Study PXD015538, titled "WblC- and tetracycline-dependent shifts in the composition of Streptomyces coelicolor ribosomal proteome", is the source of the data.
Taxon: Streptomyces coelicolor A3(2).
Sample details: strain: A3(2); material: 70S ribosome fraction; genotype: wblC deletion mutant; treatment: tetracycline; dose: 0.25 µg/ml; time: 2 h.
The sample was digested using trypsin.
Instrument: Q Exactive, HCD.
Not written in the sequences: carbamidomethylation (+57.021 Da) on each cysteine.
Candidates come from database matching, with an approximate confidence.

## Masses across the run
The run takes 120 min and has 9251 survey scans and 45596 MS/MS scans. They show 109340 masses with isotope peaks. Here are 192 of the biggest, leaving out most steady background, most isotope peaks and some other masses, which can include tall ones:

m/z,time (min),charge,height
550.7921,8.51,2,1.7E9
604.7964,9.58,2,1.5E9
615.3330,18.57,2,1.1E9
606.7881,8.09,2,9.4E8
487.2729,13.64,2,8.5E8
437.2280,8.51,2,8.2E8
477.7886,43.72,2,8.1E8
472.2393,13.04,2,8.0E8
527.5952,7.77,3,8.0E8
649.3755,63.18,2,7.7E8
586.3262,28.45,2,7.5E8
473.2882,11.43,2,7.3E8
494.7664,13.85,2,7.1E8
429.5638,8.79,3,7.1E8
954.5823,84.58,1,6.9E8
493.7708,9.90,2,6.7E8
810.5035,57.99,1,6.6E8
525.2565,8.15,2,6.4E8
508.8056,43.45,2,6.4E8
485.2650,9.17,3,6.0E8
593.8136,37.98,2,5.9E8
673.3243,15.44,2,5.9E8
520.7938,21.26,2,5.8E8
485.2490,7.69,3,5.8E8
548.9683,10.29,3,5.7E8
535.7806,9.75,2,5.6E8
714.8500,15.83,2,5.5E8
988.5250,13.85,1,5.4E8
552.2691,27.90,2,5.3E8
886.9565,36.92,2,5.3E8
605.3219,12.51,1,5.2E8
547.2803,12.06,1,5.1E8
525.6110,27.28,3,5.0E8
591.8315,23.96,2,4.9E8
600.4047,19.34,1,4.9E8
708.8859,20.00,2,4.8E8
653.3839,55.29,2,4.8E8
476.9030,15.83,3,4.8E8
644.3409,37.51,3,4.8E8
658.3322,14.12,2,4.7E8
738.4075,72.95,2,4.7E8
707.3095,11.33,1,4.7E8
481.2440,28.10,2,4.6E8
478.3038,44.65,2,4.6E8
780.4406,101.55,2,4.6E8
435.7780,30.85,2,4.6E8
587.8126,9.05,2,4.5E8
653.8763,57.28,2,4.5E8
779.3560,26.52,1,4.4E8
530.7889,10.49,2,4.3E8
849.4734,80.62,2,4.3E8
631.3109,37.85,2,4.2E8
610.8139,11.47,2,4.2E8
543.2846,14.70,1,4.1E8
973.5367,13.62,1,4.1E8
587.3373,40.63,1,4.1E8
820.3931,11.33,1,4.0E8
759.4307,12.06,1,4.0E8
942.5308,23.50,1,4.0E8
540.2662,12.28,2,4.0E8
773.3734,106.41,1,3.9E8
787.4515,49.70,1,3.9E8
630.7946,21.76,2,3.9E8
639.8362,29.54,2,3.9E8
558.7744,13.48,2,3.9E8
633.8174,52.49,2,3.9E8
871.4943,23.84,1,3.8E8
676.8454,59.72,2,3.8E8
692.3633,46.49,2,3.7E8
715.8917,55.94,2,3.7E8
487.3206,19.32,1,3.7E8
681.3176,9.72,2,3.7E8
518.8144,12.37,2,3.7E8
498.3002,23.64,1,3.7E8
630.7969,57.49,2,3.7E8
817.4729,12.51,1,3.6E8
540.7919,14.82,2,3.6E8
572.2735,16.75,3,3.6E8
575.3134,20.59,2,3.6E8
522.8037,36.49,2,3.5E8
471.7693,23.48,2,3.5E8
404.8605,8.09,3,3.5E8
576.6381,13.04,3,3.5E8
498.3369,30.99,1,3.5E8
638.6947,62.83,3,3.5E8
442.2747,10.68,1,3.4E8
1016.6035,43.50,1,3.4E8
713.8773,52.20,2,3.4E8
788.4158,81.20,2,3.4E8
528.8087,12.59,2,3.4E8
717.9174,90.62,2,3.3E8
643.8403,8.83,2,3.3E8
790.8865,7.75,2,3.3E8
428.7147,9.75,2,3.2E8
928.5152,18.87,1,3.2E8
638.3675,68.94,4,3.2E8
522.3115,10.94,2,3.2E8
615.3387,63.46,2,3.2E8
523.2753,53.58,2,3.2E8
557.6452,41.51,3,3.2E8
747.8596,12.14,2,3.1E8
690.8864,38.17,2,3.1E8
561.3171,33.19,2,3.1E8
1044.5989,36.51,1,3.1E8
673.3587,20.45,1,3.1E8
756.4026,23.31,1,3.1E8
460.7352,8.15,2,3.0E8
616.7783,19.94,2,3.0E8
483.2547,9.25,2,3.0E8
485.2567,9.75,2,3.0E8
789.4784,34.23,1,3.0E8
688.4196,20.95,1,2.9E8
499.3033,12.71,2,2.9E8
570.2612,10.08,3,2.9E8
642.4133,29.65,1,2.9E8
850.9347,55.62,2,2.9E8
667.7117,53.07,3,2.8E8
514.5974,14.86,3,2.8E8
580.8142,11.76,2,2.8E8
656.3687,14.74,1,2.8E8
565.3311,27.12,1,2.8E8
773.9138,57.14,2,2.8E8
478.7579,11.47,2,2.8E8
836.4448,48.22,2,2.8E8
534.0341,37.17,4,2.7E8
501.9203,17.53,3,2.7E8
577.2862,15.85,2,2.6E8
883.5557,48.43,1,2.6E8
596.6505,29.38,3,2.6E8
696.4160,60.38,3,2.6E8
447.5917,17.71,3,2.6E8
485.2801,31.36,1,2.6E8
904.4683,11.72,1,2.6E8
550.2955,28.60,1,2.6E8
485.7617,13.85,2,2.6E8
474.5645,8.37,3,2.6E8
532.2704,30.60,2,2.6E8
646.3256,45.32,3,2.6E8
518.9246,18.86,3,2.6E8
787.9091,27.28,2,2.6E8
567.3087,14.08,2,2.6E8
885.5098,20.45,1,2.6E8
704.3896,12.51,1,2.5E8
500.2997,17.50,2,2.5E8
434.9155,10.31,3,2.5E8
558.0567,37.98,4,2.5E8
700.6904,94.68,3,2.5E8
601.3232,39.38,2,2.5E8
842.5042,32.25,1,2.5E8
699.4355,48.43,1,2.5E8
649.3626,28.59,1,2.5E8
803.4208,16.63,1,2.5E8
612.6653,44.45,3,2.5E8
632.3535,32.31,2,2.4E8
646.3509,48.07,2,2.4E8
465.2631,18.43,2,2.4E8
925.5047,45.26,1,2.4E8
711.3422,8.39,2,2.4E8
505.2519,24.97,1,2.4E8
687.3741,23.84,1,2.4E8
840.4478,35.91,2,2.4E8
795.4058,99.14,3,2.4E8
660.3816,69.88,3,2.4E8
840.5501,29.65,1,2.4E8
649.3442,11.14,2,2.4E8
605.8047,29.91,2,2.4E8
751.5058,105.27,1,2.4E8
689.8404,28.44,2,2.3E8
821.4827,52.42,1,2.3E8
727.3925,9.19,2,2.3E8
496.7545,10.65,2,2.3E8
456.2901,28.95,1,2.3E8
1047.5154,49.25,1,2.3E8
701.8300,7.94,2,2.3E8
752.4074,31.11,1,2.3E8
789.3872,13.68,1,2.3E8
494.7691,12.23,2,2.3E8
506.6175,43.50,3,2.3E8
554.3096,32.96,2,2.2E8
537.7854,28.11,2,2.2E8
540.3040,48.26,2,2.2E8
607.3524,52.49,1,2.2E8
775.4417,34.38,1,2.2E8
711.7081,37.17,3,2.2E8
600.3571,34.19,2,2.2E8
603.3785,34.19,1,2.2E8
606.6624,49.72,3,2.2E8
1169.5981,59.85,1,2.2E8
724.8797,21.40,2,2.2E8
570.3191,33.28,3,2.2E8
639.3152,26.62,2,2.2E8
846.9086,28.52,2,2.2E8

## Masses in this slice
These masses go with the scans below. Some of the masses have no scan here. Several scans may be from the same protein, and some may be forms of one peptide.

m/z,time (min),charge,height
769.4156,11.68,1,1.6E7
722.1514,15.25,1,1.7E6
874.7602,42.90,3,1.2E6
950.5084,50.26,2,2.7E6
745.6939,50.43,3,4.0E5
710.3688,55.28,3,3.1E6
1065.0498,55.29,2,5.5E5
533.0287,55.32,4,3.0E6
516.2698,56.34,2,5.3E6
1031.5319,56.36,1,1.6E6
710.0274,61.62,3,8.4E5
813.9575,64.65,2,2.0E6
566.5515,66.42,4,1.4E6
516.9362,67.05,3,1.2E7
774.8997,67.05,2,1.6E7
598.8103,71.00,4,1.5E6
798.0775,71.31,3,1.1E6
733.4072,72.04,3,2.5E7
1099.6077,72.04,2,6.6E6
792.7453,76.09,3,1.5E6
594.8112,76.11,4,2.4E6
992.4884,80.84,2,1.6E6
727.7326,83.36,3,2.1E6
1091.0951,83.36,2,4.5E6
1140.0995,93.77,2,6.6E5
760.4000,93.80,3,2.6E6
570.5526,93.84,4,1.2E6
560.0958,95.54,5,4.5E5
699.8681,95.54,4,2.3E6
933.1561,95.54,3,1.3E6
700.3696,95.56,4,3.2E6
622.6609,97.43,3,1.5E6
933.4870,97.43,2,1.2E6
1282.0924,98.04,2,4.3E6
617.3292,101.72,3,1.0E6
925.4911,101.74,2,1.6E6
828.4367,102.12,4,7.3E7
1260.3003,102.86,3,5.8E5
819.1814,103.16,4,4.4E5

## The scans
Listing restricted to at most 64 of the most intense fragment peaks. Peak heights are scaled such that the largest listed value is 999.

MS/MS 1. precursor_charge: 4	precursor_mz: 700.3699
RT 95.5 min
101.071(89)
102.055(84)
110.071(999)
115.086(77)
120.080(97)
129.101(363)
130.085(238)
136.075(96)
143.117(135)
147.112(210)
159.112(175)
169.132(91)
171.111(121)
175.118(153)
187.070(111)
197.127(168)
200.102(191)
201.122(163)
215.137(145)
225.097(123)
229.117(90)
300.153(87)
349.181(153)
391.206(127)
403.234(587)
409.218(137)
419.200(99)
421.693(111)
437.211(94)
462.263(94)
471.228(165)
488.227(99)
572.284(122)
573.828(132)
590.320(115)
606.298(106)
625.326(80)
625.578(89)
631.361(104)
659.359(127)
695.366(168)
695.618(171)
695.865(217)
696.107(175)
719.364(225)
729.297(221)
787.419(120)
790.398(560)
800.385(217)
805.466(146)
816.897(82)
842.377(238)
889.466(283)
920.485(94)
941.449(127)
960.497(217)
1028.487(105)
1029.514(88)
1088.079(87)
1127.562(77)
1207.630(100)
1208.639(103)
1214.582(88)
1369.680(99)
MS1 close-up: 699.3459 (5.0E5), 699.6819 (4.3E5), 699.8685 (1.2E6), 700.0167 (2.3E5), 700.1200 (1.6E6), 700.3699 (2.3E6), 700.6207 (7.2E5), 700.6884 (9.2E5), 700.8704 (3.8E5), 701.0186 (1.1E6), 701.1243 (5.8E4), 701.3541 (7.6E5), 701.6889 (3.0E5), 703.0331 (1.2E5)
Matches:
#1 EGIHSVGELVARSEADLLDIRNFGAK via the M+2 peak	highly likely
Assigned peaks: 110.07 imm. H; 403.23 y7²⁺; 129.10 y1-H2O; 130.09 y1-NH3; 695.87 parent-NH3⁴⁺ 13C; 147.11 y1; 695.62 parent-NH3⁴⁺; 695.37 parent-H2O⁴⁺; 201.12 y2-NH3; 805.47 y7; 409.22 a4; 573.83 y10²⁺; 787.42 y22³⁺; 187.07 b2; 419.20 b4-H2O; 120.08 imm. F; 920.49 y8; 437.21 b4; 300.15 b3; 102.06 a1; 816.90 b16-H2O²⁺

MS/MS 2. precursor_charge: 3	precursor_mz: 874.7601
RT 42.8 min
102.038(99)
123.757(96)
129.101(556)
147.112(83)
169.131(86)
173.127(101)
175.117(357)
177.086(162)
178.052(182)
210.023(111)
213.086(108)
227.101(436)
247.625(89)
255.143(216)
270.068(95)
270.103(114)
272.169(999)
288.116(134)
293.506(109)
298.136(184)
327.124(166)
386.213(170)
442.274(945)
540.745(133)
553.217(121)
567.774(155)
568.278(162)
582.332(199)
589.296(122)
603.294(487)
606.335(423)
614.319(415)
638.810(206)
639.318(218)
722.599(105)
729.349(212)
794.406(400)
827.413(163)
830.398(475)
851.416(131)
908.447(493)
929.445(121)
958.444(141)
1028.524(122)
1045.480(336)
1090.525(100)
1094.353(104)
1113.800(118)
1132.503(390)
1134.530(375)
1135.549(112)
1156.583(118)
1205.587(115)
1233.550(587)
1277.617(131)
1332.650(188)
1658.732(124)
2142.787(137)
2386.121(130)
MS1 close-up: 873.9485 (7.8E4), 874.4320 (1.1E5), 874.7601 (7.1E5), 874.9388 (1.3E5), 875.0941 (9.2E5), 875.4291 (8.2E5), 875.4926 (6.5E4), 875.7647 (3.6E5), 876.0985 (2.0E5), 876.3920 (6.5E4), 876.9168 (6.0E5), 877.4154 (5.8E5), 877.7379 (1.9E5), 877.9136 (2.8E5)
Matches:
#1 GTARPVPDGGPEAALTSSQTDGDGLPR	almost certain
Assigned peaks: 272.17 y2; 442.27 y4; 1233.55 y12; 908.45 b10; 603.29 b13²⁺; 830.40 y8; 227.10 internal-PE; 614.32 y6; 794.41 b8; 1132.50 y11; 1134.53 b12; 175.12 y1; 1045.48 y10; 255.14 y2-NH3; 729.35 y7; 638.81 b14²⁺; 582.33 b6; 298.14 internal-PEA; 386.21 b4; 327.12 internal-PDGG; 568.28 b12²⁺ 13C; 567.77 b12²⁺; 958.44 y9; 851.42 b9; 553.22 internal-PDGGPE; 1205.59 b13; 213.09 internal-PD

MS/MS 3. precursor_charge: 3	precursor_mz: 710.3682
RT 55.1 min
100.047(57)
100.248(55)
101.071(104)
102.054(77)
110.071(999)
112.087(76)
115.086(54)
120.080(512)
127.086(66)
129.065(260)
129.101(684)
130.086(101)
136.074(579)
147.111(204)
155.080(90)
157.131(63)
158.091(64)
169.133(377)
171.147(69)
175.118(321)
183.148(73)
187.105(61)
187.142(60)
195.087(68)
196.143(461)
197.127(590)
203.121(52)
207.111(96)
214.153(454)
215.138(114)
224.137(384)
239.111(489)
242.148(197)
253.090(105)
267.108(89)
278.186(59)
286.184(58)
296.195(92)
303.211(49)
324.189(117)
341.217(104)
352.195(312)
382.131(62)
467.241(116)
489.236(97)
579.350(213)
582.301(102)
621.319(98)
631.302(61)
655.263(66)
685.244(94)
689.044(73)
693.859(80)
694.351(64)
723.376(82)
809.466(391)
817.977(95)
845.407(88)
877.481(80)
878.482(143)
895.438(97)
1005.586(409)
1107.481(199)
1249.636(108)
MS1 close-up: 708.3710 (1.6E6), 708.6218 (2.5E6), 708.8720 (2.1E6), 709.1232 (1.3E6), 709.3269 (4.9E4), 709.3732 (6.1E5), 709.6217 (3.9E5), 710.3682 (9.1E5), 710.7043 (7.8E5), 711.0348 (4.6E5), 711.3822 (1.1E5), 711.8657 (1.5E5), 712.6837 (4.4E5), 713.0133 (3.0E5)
Matches:
#1 QLVVSSEHDEPVVMYLRK	almost certain
Assigned peaks: 110.07 imm. H; 129.10 y1-H2O; 197.13 internal-PV; 136.07 imm. Y; 239.11 internal-EH-CO; 214.15 a2; 1005.59 y8; 809.47 y6; 224.14 b2-H2O; 169.13 internal-PV-CO; 579.35 y4; 147.11 y1; 1107.48 b10-NH3; 242.15 b2; 324.19 b3-NH3; 1249.64 y10; 253.09 internal-HD; 101.07 a1; 341.22 b3; 130.09 y1-NH3; 489.24 b9-H2O²⁺; 296.20 internal-PVV; 267.11 internal-EH; 845.41 y14²⁺; 693.86 y11²⁺; 102.05 imm. E; 112.09 imm. R-NH3; 382.13 internal-EHD; 187.11 internal-VS; 286.18 y2-NH3; 303.21 y2

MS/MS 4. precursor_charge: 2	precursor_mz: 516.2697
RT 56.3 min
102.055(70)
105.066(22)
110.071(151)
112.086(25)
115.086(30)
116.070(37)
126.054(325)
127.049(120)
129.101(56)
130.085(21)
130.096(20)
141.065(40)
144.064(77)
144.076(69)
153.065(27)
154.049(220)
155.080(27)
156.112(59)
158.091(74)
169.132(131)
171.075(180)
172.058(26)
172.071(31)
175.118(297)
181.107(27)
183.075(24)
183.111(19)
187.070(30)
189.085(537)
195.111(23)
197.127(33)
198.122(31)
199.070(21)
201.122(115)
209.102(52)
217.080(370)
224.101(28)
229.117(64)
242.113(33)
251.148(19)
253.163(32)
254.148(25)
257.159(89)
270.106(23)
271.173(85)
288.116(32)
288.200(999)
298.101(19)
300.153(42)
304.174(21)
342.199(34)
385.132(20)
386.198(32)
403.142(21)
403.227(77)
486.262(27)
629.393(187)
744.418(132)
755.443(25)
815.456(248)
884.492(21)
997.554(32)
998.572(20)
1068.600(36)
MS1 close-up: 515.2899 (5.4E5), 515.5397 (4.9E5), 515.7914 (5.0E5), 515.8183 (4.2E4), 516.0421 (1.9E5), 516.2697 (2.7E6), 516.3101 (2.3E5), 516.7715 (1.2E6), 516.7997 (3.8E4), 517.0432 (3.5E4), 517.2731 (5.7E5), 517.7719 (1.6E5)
Matches:
#1 SEADLLDIR	almost certain
Assigned peaks: 288.20 y2; 189.09 a2; 217.08 b2; 175.12 y1; 815.46 y7; 629.39 y5; 744.42 y6; 201.12 internal-DL-CO; 271.17 y2-NH3; 403.23 y3; 158.09 y1-NH3; 102.06 imm. E; 229.12 internal-DL; 300.15 internal-ADL; 342.20 internal-DLL; 288.12 b3; 386.20 y3-NH3; 187.07 internal-AD; 112.09 imm. R-NH3; 270.11 b3-H2O; 199.07 b2-H2O; 403.14 b4; 385.13 b4-H2O

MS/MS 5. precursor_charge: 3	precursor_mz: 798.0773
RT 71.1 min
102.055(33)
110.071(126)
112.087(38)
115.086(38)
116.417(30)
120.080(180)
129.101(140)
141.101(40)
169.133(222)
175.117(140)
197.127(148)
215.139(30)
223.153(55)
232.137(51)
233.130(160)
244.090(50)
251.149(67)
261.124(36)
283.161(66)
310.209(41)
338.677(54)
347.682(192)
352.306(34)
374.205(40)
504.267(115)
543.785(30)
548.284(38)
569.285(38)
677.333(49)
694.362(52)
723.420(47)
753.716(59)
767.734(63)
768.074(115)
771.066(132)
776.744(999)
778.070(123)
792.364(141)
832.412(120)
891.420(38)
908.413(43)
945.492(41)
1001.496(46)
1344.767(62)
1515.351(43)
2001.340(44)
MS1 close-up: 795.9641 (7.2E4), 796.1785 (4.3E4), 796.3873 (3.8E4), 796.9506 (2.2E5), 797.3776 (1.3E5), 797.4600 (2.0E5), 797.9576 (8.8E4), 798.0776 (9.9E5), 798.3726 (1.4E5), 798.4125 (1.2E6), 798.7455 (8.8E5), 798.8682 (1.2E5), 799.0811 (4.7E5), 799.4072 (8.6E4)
Matches:
#1 M[Oxidation]LIAQRPSLTEEVVDEFRSR	highly likely
Assigned peaks: 776.74 parent-CH4SO³⁺; 347.68 y5²⁺; 120.08 imm. F; 233.13 a2; 197.13 b2-CH4SO; 792.36 y6-NH3; 175.12 y1; 832.41 y14²⁺; 504.27 y8²⁺; 283.16 y4²⁺; 338.68 y5-H2O²⁺; 694.36 y5; 677.33 y5-NH3; 1001.50 y17-NH3²⁺; 310.21 b3-CH4SO; 374.21 b3; 891.42 y7-NH3; 112.09 imm. R-NH3; 548.28 y4-NH3; 261.12 b2; 102.06 imm. E

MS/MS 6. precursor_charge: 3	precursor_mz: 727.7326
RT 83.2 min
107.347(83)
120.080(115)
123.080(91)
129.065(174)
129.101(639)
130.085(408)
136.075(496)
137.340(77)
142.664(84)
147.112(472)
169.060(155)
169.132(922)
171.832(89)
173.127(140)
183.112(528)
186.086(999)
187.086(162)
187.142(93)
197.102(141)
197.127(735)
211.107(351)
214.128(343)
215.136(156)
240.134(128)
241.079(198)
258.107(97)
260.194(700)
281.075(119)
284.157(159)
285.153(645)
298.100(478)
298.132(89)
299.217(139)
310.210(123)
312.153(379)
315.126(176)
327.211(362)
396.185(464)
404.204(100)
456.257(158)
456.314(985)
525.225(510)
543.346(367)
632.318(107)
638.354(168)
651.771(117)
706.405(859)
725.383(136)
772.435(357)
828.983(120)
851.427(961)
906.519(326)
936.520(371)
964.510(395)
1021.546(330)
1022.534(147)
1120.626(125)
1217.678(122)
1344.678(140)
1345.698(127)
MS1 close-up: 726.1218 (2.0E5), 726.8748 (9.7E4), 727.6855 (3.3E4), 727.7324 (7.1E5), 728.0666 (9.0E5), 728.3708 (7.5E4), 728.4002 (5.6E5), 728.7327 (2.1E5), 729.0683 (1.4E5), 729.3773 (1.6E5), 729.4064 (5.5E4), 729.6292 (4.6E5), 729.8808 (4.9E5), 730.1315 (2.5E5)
Matches:
#1 [Gln->pyro-Glu]-QVGQEIGRIPVDSIYSPVLK	almost certain
Assigned peaks: 186.09 internal-GQ; 456.31 y4; 851.43 b8; 169.13 internal-PV-CO; 706.41 y6; 197.13 internal-PV; 260.19 y2; 285.15 internal-VGQ; 129.10 y1-H2O; 183.11 a2; 525.23 b5; 136.08 imm. Y; 147.11 y1; 396.19 b4; 130.09 y1-NH3; 964.51 b9; 312.15 internal-PVD; 936.52 a9; 543.35 y5; 327.21 internal-IGR; 772.44 y14²⁺; 211.11 b2; 214.13 internal-GR; 1021.55 y9; 906.52 y8; 315.13 internal-GQE; 284.16 internal-SPV; 1344.68 b13-H2O; 240.13 a3; 1120.63 y10; 310.21 internal-IPV; 1217.68 y11; 828.98 y15²⁺; 258.11 internal-QE

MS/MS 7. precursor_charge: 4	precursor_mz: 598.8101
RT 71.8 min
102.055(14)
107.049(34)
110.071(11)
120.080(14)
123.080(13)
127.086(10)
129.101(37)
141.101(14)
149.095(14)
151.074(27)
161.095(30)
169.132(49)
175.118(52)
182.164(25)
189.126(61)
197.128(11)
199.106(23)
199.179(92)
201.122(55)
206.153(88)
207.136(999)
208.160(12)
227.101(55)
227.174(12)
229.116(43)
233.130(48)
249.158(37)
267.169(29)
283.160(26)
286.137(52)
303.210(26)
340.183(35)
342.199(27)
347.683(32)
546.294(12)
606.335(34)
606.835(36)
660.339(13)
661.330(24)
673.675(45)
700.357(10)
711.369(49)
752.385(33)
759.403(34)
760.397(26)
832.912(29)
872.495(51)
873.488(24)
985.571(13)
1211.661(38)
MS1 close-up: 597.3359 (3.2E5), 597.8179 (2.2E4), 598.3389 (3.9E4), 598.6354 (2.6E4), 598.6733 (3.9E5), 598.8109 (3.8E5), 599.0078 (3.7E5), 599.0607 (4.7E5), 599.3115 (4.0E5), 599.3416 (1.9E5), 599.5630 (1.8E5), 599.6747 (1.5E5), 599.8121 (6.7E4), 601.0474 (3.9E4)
The same neutral mass as scan 5, at another charge. Recurring here: scan 5's y1, y4²⁺ and y5²⁺.
Matches:
#1 M[Oxidation]LIAQRPSLTEEVVDEFRSR	highly likely
Assigned peaks: 175.12 y1; 711.37 y18³⁺; 233.13 a2; 673.68 y17³⁺; 347.68 y5²⁺; 283.16 y4²⁺; 102.06 imm. E; 120.08 imm. F; 197.13 b2-CH4SO
Another precursor seems to contribute: LLDLGAPEIIVNNEKR [z=3] - 227.17 b2; 303.21 y2; 342.20 b3; 546.29 y4; 660.34 y5; 759.40 y6; 985.57 y8; 1211.66 y10

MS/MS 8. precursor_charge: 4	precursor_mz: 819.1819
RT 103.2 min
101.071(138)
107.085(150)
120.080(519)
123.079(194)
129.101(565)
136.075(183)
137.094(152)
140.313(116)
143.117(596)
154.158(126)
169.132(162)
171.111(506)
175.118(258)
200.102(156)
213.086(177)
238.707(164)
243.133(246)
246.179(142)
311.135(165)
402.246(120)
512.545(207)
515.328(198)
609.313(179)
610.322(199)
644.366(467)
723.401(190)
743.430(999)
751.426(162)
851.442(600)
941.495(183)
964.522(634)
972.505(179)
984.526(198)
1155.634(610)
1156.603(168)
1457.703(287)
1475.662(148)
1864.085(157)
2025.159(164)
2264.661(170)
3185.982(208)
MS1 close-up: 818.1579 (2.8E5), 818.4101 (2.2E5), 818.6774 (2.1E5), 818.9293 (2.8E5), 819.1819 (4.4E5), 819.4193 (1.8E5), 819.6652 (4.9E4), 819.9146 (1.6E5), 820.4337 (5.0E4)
Matches:
#1 AVEPVALALAELLDNATSYSSPDTVVEINIR via the M+3 peak	highly likely
Assigned peaks: 743.43 y6; 1155.63 y10; 143.12 a2; 171.11 b2; 644.37 y5; 175.12 y1; 515.33 y4; 136.08 imm. Y; 751.43 b8; 402.25 y3

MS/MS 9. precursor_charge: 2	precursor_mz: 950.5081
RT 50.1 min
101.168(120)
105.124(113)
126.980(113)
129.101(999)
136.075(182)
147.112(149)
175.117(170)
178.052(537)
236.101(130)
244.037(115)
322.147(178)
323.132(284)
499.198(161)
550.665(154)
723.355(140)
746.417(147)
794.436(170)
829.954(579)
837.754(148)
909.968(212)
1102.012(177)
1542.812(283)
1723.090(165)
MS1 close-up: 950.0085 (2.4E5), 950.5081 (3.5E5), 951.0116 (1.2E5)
Matches: not identified

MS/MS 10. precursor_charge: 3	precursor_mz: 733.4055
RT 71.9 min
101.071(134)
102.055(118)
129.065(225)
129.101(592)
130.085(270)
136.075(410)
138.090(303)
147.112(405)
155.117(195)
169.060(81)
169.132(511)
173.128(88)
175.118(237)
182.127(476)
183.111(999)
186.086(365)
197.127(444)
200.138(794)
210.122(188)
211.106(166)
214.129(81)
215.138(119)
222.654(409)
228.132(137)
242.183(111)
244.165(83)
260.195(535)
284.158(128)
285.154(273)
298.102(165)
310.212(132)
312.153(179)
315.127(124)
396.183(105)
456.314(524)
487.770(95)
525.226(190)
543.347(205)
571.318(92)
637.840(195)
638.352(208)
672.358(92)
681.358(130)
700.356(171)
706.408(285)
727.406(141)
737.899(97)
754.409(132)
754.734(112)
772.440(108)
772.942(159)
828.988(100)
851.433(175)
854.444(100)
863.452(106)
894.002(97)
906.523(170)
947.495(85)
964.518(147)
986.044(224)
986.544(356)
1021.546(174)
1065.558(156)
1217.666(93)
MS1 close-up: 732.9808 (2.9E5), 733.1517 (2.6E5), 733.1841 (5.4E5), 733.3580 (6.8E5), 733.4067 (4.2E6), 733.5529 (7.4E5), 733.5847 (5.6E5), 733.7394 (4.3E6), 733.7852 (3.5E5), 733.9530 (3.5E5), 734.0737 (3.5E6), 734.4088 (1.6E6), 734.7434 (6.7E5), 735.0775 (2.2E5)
Relative to scan 6, the neutral mass is about 17.02 Da heavier. Shared peaks include that scan's y4, y5, y6, y8, y9, y11, y14²⁺ and y15²⁺. Shifted by that mass: scan 6's b2 to 228.13.
Matches:
#1 QVGQEIGRIPVDSIYSPVLK	almost certain
Assigned peaks: 200.14 a2; 129.10 y1-H2O; 260.20 y2; 456.31 y4; 169.13 internal-PV-CO; 197.13 internal-PV; 136.08 imm. Y; 147.11 y1; 186.09 internal-GQ; 986.54 y18²⁺ 13C; 706.41 y6; 285.15 b3; 130.09 y1-NH3; 986.04 y18²⁺; 543.35 y5; 637.84 b12-H2O²⁺; 525.23 b5-NH3; 210.12 b2-H2O; 312.15 internal-PVD; 851.43 b8-NH3; 1021.55 y9; 906.52 y8; 211.11 b2-NH3; 772.94 y14²⁺ 13C; 964.52 b9-NH3; 727.41 parent-H2O³⁺; 228.13 b2; 101.07 a1; 310.21 internal-IPV; 681.36 b13-H2O²⁺; 284.16 internal-SPV; 315.13 internal-GQE; 102.06 imm. E; 242.18 y2-H2O; 772.44 y14²⁺; 396.18 b4-NH3; 828.99 y15²⁺; 737.90 b14-H2O²⁺; 1217.67 y11; 214.13 internal-GR

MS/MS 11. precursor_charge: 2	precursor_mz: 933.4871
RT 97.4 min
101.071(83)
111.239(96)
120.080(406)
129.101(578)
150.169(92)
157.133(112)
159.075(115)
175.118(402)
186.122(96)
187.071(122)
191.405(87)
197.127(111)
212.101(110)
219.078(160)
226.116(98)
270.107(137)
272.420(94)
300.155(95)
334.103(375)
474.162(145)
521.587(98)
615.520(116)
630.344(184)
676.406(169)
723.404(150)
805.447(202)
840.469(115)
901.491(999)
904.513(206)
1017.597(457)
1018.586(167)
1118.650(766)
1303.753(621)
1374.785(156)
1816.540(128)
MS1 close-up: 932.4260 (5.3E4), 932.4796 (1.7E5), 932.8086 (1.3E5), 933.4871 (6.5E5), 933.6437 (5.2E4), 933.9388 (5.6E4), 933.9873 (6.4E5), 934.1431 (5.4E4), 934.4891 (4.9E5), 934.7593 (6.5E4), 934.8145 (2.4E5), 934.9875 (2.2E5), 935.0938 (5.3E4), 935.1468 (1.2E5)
Matches:
#1 DAM[Oxidation]ASAGKTLVELFGLAR	almost certain
Assigned peaks: 1118.65 y10; 1303.75 y12; 1017.60 y9; 120.08 imm. F; 175.12 y1; 334.10 b3; 904.51 y8; 805.45 y7; 676.41 y6; 219.08 internal-AM[Oxidation]; 1374.79 y13; 474.16 b5-H2O; 270.11 b3-CH4SO; 187.07 b2; 840.47 y16²⁺; 159.08 a2; 186.12 internal-GK

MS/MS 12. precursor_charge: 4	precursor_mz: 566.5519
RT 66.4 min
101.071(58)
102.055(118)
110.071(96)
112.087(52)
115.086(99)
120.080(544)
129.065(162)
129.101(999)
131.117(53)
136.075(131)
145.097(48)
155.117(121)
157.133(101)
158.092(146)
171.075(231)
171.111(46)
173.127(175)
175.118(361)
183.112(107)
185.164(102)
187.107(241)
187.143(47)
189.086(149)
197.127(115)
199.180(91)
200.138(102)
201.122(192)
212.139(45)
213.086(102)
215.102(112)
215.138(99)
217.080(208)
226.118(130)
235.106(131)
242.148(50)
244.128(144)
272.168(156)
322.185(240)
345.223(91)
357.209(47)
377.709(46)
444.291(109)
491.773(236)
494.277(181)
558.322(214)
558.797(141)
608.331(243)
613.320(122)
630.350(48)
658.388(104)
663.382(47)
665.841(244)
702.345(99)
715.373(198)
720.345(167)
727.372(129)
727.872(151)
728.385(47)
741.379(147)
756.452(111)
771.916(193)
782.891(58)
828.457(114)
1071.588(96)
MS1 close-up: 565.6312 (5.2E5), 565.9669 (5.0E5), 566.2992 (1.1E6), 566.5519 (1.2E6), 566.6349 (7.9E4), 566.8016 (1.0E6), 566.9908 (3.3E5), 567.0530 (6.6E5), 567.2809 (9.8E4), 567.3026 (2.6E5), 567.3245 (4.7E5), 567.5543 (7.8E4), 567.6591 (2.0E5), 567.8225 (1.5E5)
Matches:
#1 TDFDKLIVDVETKQAMRPR via the M+1 peak	almost certain
Assigned peaks: 120.08 imm. F; 175.12 y1; 665.84 y11²⁺; 608.33 y10²⁺; 187.11 y4³⁺; 217.08 b2; 715.37 y12²⁺; 771.92 y13²⁺; 494.28 y8²⁺; 720.35 b6; 272.17 y2; 189.09 a2; 741.38 y6-NH3; 158.09 y1-NH3; 558.80 y9²⁺; 613.32 y5-NH3; 102.06 imm. E; 828.46 y14²⁺; 702.35 b6-H2O; 101.07 imm. Q; 112.09 imm. R-NH3; 630.35 y5; 357.21 internal-DKL

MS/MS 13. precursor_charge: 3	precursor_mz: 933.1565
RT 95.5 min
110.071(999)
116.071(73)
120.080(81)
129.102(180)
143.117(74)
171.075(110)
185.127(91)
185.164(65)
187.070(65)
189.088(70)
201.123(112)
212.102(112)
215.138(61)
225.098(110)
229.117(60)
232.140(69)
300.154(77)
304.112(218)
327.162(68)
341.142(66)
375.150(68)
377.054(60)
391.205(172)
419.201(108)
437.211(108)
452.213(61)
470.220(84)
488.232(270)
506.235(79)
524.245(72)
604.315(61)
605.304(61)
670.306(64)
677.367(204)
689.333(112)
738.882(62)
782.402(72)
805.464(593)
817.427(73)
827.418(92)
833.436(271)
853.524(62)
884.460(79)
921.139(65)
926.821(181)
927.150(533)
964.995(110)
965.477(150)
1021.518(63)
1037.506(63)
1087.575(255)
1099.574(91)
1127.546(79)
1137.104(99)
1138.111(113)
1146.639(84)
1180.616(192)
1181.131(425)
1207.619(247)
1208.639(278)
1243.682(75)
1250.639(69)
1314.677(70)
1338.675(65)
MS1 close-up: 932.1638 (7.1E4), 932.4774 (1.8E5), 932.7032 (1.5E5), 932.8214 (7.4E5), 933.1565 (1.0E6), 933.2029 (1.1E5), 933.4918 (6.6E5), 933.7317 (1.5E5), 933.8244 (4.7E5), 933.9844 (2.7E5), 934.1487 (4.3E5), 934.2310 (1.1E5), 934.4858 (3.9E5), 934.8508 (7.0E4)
Matches:
#1 EGIHSVGELVARSEADLLDIRNFGAK via the M+1 peak	highly likely
Assigned peaks: 110.07 imm. H; 805.46 y7; 927.15 parent-NH3³⁺; 1087.58 y20²⁺; 1180.62 y22²⁺; 926.82 parent-H2O³⁺; 129.10 y1-H2O; 201.12 y2-NH3; 225.10 internal-HS; 437.21 b4; 419.20 b4-H2O; 1137.10 y21²⁺; 120.08 imm. F; 506.24 b5-H2O; 300.15 b3; 1243.68 y11-H2O; 524.25 b5; 187.07 b2; 1021.52 b10; 605.30 b6-H2O; 229.12 internal-DL

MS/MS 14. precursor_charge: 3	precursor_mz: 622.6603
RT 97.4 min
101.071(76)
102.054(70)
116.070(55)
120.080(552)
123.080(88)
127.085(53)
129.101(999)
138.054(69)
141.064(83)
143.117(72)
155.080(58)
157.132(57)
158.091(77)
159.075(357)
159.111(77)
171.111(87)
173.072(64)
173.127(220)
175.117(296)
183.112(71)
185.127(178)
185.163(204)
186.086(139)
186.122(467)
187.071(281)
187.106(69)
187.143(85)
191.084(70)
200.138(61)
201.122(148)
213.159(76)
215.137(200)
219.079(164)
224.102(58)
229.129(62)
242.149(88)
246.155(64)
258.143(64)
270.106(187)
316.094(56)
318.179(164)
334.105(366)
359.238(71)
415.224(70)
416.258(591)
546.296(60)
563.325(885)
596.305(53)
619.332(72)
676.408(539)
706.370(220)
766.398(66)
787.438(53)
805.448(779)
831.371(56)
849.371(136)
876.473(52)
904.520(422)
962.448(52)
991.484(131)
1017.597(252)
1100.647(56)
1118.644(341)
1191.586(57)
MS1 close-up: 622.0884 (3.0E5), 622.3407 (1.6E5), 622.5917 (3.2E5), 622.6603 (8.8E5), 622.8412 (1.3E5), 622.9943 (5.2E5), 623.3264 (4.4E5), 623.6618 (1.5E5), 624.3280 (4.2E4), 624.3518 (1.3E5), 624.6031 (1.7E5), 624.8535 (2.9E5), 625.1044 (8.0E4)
Same neutral mass as scan 11, at another charge and at about the same time. Shared peaks include scan 11's b2, b3, y1, y6, y7, y8, y9 and y10.
Matches:
#1 DAM[Oxidation]ASAGKTLVELFGLAR	almost certain
Assigned peaks: 563.33 y5; 805.45 y7; 416.26 y4; 120.08 imm. F; 676.41 y6; 186.12 internal-GK; 904.52 y8; 334.11 b3; 159.08 a2; 1118.64 y10; 175.12 y1; 187.07 b2; 1017.60 y9; 185.16 internal-LV-CO; 215.14 internal-TL; 270.11 b3-CH4SO; 185.13 internal-LA; 219.08 internal-AM[Oxidation]; 318.18 internal-LFG; 849.37 b9; 242.15 internal-GLA; 171.11 internal-GL; 187.14 internal-TL-CO; 158.09 y1-NH3; 213.16 internal-LV; 143.12 internal-GL-CO; 359.24 y3; 102.05 imm. E; 191.08 internal-AM[Oxidation]-CO; 246.16 y2; 229.13 y2-NH3; 546.30 y5-NH3; 157.13 internal-LA-CO; 1100.65 y10-H2O; 831.37 b9-H2O; 316.09 b3-H2O; 787.44 y7-H2O; 962.45 b10

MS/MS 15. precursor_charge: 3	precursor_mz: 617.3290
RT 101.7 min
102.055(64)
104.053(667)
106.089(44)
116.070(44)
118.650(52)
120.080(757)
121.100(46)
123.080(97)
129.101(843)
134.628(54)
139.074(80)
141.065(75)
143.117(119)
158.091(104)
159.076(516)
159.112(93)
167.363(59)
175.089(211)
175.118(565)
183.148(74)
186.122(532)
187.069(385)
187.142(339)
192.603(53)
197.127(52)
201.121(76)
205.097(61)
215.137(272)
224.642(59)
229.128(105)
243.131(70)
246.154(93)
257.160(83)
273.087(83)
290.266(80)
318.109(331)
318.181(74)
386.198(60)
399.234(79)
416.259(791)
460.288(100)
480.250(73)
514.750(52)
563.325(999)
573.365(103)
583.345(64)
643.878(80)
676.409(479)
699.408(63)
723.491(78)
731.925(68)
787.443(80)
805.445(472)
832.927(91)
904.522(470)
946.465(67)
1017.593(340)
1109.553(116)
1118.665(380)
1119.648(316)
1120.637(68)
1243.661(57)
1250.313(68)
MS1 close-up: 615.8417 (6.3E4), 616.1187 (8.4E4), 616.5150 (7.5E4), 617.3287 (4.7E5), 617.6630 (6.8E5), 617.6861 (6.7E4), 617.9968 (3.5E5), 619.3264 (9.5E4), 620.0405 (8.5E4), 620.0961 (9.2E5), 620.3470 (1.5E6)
Relative to scan 14, the neutral mass is about 15.99 Da lighter. Shared peaks include that scan's y2, y4, y5, y6, y7, y8, y9 and y10. Shifted by that mass: that scan's b3 to 318.11, b10 to 946.47.
Matches:
#1 DAMASAGKTLVELFGLAR	almost certain
Assigned peaks: 563.33 y5; 416.26 y4; 120.08 imm. F; 104.05 imm. M; 175.12 y1; 186.12 internal-GK; 159.08 a2; 676.41 y6; 805.45 y7; 904.52 y8; 187.07 b2; 1118.67 y10; 1017.59 y9; 187.14 internal-TL-CO; 318.11 b3; 215.14 internal-TL; 229.13 y2-NH3; 158.09 y1-NH3; 246.15 y2; 257.16 internal-AGK; 643.88 y12-NH3²⁺; 787.44 y7-H2O; 399.23 y4-NH3; 318.18 internal-LFG; 243.13 internal-EL; 946.47 b10; 102.06 imm. E; 205.10 internal-FG; 514.75 b11-NH3²⁺; 197.13 internal-TL-H2O

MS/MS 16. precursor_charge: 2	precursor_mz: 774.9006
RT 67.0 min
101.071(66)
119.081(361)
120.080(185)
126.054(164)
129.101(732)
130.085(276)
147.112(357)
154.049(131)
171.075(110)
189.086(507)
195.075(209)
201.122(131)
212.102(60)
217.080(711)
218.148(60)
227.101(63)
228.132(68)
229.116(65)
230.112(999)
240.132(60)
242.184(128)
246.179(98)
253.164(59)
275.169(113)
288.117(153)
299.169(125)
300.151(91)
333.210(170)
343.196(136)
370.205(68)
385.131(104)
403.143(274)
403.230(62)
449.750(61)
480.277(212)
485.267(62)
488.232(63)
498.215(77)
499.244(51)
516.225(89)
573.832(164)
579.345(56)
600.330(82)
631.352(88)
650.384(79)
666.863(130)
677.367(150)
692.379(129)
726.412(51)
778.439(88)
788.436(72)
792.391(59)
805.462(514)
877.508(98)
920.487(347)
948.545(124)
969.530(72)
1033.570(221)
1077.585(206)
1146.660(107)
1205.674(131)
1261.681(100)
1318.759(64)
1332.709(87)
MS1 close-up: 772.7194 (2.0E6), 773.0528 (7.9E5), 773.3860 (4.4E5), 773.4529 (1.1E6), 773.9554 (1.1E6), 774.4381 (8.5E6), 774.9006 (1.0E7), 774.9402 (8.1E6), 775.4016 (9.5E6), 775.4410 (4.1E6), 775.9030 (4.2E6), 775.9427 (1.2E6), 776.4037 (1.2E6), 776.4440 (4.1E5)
Against scan 4, the neutral mass is about 517.26 Da heavier. The peaks in common include scan 4's b2, b3 and b4. Moved by the same mass: scan 4's y1 to 692.38 (y6 here), y2 to 805.46 (y7 here), y3 to 920.49 (y8 here), y5 to 1146.66 (y10 here), y6 to 1261.68 (y11 here).
Matches:
#1 SEADLLDIRNFGAK	almost certain
Assigned peaks: 129.10 y1-H2O; 217.08 b2; 805.46 y7; 189.09 a2; 147.11 y1; 920.49 y8; 130.09 y1-NH3; 403.14 b4; 1033.57 y9; 120.08 imm. F; 573.83 y10²⁺; 288.12 b3; 201.12 y2-NH3; 666.86 y12²⁺; 692.38 y6; 275.17 y3; 1146.66 y10; 385.13 b4-H2O; 1261.68 y11; 300.15 internal-ADL; 516.23 b5; 1332.71 y12; 498.22 b5-H2O; 788.44 y7-NH3; 229.12 internal-DL; 488.23 a5; 403.23 y7²⁺; 218.15 y2
Another precursor seems to contribute: TQIKEAVQAVFSVK [z=2] - 230.11 b2; 246.18 y2; 333.21 y3; 343.20 b3; 480.28 y4; 579.35 y5; 600.33 b5; 650.38 y6; 778.44 y7; 877.51 y8; 948.55 y9; 969.53 b9; 1077.59 y10; 1205.67 y11; 1318.76 y12

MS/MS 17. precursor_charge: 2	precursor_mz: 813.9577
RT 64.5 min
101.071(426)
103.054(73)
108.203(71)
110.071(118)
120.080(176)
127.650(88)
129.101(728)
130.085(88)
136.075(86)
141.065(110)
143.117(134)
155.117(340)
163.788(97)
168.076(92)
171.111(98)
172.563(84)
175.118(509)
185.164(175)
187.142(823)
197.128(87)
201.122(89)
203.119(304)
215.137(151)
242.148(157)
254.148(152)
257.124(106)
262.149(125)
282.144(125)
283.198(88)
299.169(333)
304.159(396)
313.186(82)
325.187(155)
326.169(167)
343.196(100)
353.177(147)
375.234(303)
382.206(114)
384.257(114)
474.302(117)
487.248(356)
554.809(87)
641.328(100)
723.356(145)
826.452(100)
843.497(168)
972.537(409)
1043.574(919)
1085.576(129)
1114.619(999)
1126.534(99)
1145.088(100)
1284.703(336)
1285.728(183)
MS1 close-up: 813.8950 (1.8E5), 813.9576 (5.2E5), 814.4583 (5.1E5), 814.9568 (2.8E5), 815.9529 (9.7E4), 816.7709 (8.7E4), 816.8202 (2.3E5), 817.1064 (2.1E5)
Matches:
#1 TLQGLAAEQQLVLSR	almost certain
Assigned peaks: 1114.62 y10; 1043.57 y9; 187.14 a2; 175.12 y1; 101.07 imm. Q; 972.54 y8; 1284.70 y12; 299.17 internal-LQG; 375.23 y3; 843.50 y7; 326.17 b3-NH3; 242.15 internal-LQ; 325.19 b3-H2O; 215.14 b2; 143.12 internal-GL-CO; 262.15 y2; 474.30 y4; 382.21 b4-H2O; 257.12 internal-QQ; 343.20 b3; 171.11 internal-GL; 201.12 internal-LS; 197.13 b2-H2O; 313.19 internal-GLAA

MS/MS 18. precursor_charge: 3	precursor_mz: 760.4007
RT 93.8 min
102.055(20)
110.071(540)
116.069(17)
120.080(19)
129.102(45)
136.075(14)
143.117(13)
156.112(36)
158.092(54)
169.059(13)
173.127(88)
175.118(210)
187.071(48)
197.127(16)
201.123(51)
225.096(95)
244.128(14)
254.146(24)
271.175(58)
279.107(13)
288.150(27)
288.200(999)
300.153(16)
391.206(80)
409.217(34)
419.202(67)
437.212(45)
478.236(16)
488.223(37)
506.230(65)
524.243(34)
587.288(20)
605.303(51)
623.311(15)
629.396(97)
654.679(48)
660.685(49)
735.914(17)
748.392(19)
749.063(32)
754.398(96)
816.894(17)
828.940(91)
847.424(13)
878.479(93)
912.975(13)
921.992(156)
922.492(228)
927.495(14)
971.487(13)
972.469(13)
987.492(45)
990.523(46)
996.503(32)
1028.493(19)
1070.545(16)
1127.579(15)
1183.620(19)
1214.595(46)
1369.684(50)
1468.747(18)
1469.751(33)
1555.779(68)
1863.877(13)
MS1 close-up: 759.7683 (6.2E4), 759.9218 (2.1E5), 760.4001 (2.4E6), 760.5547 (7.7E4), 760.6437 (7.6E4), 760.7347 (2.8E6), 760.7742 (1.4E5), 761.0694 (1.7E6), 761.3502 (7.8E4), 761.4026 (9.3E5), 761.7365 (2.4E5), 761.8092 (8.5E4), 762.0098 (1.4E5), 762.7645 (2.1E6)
Relative to scan 4, the neutral mass is about 1247.66 Da heavier. Recurring here: that scan's y1, y2 and y5.
Matches:
#1 EGIHSVGELVARSEADLLDIR	highly likely
Assigned peaks: 288.20 y2; 110.07 imm. H; 922.49 y17²⁺ 13C; 175.12 y1; 921.99 y17²⁺; 629.40 y5; 754.40 parent-H2O³⁺; 225.10 internal-HS; 878.48 y16²⁺; 828.94 y15²⁺; 419.20 b4-H2O; 506.23 b5-H2O; 271.18 y2-NH3; 158.09 y1-NH3; 605.30 b6-H2O; 660.69 y18³⁺; 187.07 b2; 990.52 y18²⁺; 437.21 b4; 987.49 b19-H2O²⁺; 524.24 b5; 409.22 a4; 996.50 b19²⁺; 102.06 a1; 735.91 y13²⁺; 816.89 b16-H2O²⁺; 300.15 b3; 623.31 b6; 244.13 internal-SVG; 169.06 b2-H2O

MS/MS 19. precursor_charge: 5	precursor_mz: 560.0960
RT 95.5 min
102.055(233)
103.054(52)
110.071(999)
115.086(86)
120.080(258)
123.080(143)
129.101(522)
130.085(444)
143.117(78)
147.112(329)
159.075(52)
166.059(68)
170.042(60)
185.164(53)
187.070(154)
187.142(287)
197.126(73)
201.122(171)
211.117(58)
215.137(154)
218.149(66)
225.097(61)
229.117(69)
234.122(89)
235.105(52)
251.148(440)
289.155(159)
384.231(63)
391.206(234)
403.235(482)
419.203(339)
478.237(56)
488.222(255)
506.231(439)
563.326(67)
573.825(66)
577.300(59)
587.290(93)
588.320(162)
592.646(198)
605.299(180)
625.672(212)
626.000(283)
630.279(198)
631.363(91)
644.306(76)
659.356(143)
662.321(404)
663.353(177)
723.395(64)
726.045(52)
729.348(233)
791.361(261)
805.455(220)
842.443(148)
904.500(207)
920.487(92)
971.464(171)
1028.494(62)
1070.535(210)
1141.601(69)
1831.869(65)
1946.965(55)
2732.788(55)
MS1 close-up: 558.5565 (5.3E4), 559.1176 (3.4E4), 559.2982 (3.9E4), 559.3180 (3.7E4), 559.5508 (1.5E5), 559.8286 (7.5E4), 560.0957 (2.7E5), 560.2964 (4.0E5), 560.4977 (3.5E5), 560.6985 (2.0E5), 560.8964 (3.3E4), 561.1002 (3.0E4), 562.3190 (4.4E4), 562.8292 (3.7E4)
Against scan 16, this peptide measures about 1247.66 Da heavier. Shared peaks include that scan's y1, y2, y7, y7²⁺, y8 and y10²⁺.
Matches:
#1 EGIHSVGELVARSEADLLDIRNFGAK	highly likely
Assigned peaks: 110.07 imm. H; 129.10 y1-H2O; 403.24 y7²⁺; 130.09 y1-NH3; 251.15 internal-IH; 506.23 b5-H2O; 662.32 b7-H2O; 419.20 b4-H2O; 147.11 y1; 791.36 b8-H2O; 120.08 imm. F; 102.06 a1; 805.46 y7; 625.67 y17³⁺; 592.65 y16³⁺; 605.30 b6-H2O; 663.35 y18³⁺; 201.12 y2-NH3; 187.07 b2; 920.49 y8; 229.12 internal-DL; 573.83 y10²⁺; 218.15 y2; 384.23 internal-IRN; 225.10 internal-HS; 159.08 a2

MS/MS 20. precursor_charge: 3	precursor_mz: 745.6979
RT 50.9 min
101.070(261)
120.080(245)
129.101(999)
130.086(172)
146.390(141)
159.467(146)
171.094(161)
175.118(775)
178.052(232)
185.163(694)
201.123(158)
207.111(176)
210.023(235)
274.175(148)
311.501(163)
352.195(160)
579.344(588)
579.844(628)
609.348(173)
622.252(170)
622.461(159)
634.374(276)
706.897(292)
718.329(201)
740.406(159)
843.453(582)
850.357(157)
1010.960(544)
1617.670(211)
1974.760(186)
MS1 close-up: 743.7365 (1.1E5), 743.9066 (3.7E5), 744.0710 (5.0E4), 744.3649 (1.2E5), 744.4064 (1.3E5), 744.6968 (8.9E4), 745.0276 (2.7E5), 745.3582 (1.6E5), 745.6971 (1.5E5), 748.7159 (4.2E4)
Matches: not identified

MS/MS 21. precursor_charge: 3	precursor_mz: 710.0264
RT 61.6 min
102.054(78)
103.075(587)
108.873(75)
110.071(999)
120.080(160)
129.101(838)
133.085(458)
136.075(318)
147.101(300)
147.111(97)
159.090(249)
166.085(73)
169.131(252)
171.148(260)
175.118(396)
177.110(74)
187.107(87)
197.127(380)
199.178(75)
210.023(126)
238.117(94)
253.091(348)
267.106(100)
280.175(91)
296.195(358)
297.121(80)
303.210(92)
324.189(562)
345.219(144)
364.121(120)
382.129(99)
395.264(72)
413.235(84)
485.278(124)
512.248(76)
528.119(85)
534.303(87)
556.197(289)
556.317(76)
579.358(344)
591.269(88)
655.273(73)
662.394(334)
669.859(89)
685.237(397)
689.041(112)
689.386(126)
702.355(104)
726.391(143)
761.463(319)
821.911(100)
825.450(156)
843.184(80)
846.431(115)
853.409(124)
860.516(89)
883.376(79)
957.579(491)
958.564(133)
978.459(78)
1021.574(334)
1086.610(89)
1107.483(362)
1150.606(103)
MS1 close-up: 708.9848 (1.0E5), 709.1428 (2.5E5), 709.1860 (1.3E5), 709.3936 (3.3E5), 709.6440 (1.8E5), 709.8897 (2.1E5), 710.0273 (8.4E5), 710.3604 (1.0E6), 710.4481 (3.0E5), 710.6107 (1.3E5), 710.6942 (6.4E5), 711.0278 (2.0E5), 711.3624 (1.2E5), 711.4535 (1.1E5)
Against scan 3, the neutral mass is about 1.03 Da lighter. Shared peaks include that scan's y1, y2 and y4.
Matches:
#1 [Gln->pyro-Glu]-QLVVSSEHDEPVVM[Oxidation]YLRK	almost certain
Assigned peaks: 110.07 imm. H; 129.10 y1-H2O; 324.19 b3; 957.58 y8-CH4SO; 197.13 a2; 1107.48 b10; 296.20 a3; 579.36 y4; 662.39 y5-CH4SO; 1021.57 y8; 761.46 y6-CH4SO; 136.08 imm. Y; 825.45 y6; 726.39 y5; 853.41 y14²⁺; 1150.61 y9; 147.11 y1; 303.21 y2; 413.24 y6²⁺; 978.46 b9; 102.05 imm. E

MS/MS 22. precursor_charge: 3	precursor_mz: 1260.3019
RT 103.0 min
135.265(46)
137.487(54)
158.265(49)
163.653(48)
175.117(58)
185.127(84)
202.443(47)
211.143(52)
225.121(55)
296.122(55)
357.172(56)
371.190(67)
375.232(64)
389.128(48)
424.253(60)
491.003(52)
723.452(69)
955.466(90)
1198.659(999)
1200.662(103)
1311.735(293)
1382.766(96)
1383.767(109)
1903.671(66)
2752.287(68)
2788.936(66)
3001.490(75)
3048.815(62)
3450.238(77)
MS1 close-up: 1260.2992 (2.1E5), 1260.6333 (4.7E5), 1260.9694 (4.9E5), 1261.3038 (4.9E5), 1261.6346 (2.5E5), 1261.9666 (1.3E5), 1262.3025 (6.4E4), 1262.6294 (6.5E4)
Matches:
#1 ELNIDAEGIDM[Oxidation]GPSPTDAALAADLALPIEELELTVR	about even
Assigned peaks: 1198.66 y10; 1311.74 y11; 1383.77 y12 13C; 1382.77 y12; 955.47 b9; 185.13 internal-AL; 371.19 internal-AEGI; 375.23 y3; 175.12 y1; 357.17 b3; 225.12 b2-H2O; 211.14 internal-LP

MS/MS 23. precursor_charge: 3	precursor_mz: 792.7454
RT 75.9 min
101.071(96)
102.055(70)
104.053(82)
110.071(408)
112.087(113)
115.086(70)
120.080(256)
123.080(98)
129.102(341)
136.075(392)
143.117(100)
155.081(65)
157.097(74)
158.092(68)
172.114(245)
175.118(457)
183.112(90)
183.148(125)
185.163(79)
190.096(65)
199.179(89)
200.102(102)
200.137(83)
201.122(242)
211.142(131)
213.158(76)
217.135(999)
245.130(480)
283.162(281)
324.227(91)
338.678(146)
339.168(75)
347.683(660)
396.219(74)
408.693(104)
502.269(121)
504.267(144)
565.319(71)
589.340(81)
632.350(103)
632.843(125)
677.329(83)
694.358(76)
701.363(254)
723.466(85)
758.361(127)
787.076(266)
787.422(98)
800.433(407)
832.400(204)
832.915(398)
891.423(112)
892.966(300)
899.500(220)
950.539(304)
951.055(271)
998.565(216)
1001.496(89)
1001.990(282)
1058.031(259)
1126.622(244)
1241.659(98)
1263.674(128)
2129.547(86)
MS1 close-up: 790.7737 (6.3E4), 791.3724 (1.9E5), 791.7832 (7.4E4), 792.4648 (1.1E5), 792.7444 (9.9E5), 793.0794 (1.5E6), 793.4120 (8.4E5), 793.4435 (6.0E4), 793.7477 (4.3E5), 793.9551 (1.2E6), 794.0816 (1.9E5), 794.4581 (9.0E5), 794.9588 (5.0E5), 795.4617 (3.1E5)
Against scan 5, the neutral mass is about 16.00 Da lighter. Shared peaks include scan 5's y1, y4²⁺, y5, y5²⁺ and y8²⁺. Moved by the same mass: scan 5's b2 to 245.13.
Matches:
#1 MLIAQRPSLTEEVVDEFRSR	highly likely
Assigned peaks: 217.14 a2; 347.68 y5²⁺; 245.13 b2; 175.12 y1; 283.16 y4²⁺; 787.08 parent-NH3³⁺; 1058.03 b18²⁺; 120.08 imm. F; 338.68 y5-H2O²⁺; 504.27 y8²⁺; 112.09 imm. R-NH3; 891.42 y7-NH3; 101.07 imm. Q; 1001.50 y17-NH3²⁺; 677.33 y5-NH3; 104.05 imm. M; 694.36 y5; 339.17 y5-NH3²⁺; 565.32 y4; 102.06 imm. E; 158.09 y1-NH3

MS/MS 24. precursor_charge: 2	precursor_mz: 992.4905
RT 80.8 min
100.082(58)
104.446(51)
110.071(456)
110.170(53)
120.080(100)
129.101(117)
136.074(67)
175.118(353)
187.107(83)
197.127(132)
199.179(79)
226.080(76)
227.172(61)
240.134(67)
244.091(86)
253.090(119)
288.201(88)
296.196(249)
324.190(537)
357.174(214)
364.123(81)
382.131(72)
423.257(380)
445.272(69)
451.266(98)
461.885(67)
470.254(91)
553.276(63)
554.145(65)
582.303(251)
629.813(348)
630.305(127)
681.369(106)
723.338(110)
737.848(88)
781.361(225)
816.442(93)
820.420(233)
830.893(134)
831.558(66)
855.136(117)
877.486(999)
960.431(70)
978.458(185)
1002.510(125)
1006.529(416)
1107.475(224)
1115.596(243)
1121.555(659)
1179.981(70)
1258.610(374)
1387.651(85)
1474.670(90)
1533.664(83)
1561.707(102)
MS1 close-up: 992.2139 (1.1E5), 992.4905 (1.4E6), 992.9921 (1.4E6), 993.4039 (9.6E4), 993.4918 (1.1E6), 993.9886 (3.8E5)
Compared with scan 21, the neutral mass is about 144.09 Da lighter. The peaks in common include that scan's b3, b9 and b10. Moved by the same mass, divided by the ion's charge: scan 21's y5 to 582.30 (y4 here), y6 to 681.37 (y5 here), y8 to 877.49 (y7 here), y9 to 1006.53 (y8 here), y14²⁺ to 781.36 (y13²⁺ here).
Matches:
#1 [Gln->pyro-Glu]-QLVVSSEHDEPVVMYLR	almost certain
Assigned peaks: 877.49 y7; 1121.56 y9; 324.19 b3; 110.07 imm. H; 1006.53 y8; 423.26 b4; 1258.61 y10; 175.12 y1; 629.81 y10²⁺; 582.30 y4; 296.20 a3; 781.36 y13²⁺; 1107.48 b10; 978.46 b9; 830.89 y14²⁺; 197.13 a2; 253.09 internal-HD; 681.37 y5; 1561.71 y13; 451.27 y3; 1474.67 y12; 737.85 y12²⁺; 288.20 y2; 1387.65 y11; 187.11 internal-VS; 364.12 internal-EHD-H2O; 382.13 internal-EHD; 960.43 b9-H2O; 136.07 imm. Y

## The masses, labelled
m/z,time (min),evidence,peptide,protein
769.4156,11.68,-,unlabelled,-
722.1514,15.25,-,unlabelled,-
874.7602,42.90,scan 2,GTARPVPDGGPEAALTSSQTDGDGLPR,cvnA13
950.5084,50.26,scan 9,unlabelled,-
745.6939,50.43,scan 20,unlabelled,-
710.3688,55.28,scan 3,QLVVSSEHDEPVVMYLRK,rpoA
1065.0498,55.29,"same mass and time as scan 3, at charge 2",QLVVSSEHDEPVVMYLRK,rpoA
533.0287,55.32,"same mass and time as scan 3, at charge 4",QLVVSSEHDEPVVMYLRK,rpoA
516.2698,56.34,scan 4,SEADLLDIR,rpoA
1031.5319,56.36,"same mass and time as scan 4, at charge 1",SEADLLDIR,rpoA
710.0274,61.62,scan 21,[Gln->pyro-Glu]-QLVVSSEHDEPVVM[Oxidation]YLRK,rpoA
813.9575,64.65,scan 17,TLQGLAAEQQLVLSR,cvnA13
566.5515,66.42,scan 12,TDFDKLIVDVETKQAMRPR via the M+1 peak,rpoA
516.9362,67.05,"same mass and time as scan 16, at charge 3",SEADLLDIRNFGAK,rpoA
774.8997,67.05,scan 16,SEADLLDIRNFGAK,rpoA
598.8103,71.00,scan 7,M[Oxidation]LIAQRPSLTEEVVDEFRSR,rpoA
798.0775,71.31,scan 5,M[Oxidation]LIAQRPSLTEEVVDEFRSR,rpoA
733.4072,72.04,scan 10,QVGQEIGRIPVDSIYSPVLK,rpoA
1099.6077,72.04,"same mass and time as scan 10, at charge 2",QVGQEIGRIPVDSIYSPVLK,rpoA
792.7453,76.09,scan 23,MLIAQRPSLTEEVVDEFRSR,rpoA
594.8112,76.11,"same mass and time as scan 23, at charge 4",MLIAQRPSLTEEVVDEFRSR,rpoA
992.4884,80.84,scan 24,[Gln->pyro-Glu]-QLVVSSEHDEPVVMYLR,rpoA
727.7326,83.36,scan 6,[Gln->pyro-Glu]-QVGQEIGRIPVDSIYSPVLK,rpoA
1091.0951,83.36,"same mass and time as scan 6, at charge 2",[Gln->pyro-Glu]-QVGQEIGRIPVDSIYSPVLK,rpoA
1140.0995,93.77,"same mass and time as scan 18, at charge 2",EGIHSVGELVARSEADLLDIR,rpoA
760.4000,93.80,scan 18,EGIHSVGELVARSEADLLDIR,rpoA
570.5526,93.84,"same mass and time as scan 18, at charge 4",EGIHSVGELVARSEADLLDIR,rpoA
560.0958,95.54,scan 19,EGIHSVGELVARSEADLLDIRNFGAK,rpoA
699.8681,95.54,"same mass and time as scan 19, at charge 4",EGIHSVGELVARSEADLLDIRNFGAK,rpoA
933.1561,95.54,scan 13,EGIHSVGELVARSEADLLDIRNFGAK via the M+1 peak,rpoA
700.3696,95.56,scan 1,EGIHSVGELVARSEADLLDIRNFGAK via the M+2 peak,rpoA
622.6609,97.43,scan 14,DAM[Oxidation]ASAGKTLVELFGLAR,rpoA
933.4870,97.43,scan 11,DAM[Oxidation]ASAGKTLVELFGLAR,rpoA
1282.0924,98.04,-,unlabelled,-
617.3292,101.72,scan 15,DAMASAGKTLVELFGLAR,rpoA
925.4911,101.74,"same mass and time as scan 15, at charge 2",DAMASAGKTLVELFGLAR,rpoA
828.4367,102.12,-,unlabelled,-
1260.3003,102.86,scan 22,ELNIDAEGIDM[Oxidation]GPSPTDAALAADLALPIEELELTVR (uncertain),"rpoA, if the peptide is right"
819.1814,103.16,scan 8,AVEPVALALAELLDNATSYSSPDTVVEINIR via the M+3 peak,cvnA13

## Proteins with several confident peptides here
- Scans 1, 3, 4, 5, 6, 7, 10, 11, 12, 13, 14, 15, 16, 18, 19, 21, 23 and 24: 10 peptides of DNA-directed RNA polymerase subunit alpha (rpoA, P60312). These scans cover residues 1-20, 82-99, 154-173, 187-223 and 267-292 of its 340 residues. Scan 22 may belong here too.
- Scans 2, 8 and 17: 3 peptides of histidine kinase (cvnA13, Q9ADJ6). These scans cover residues 77-91, 170-200 and 305-331 of its 400 residues.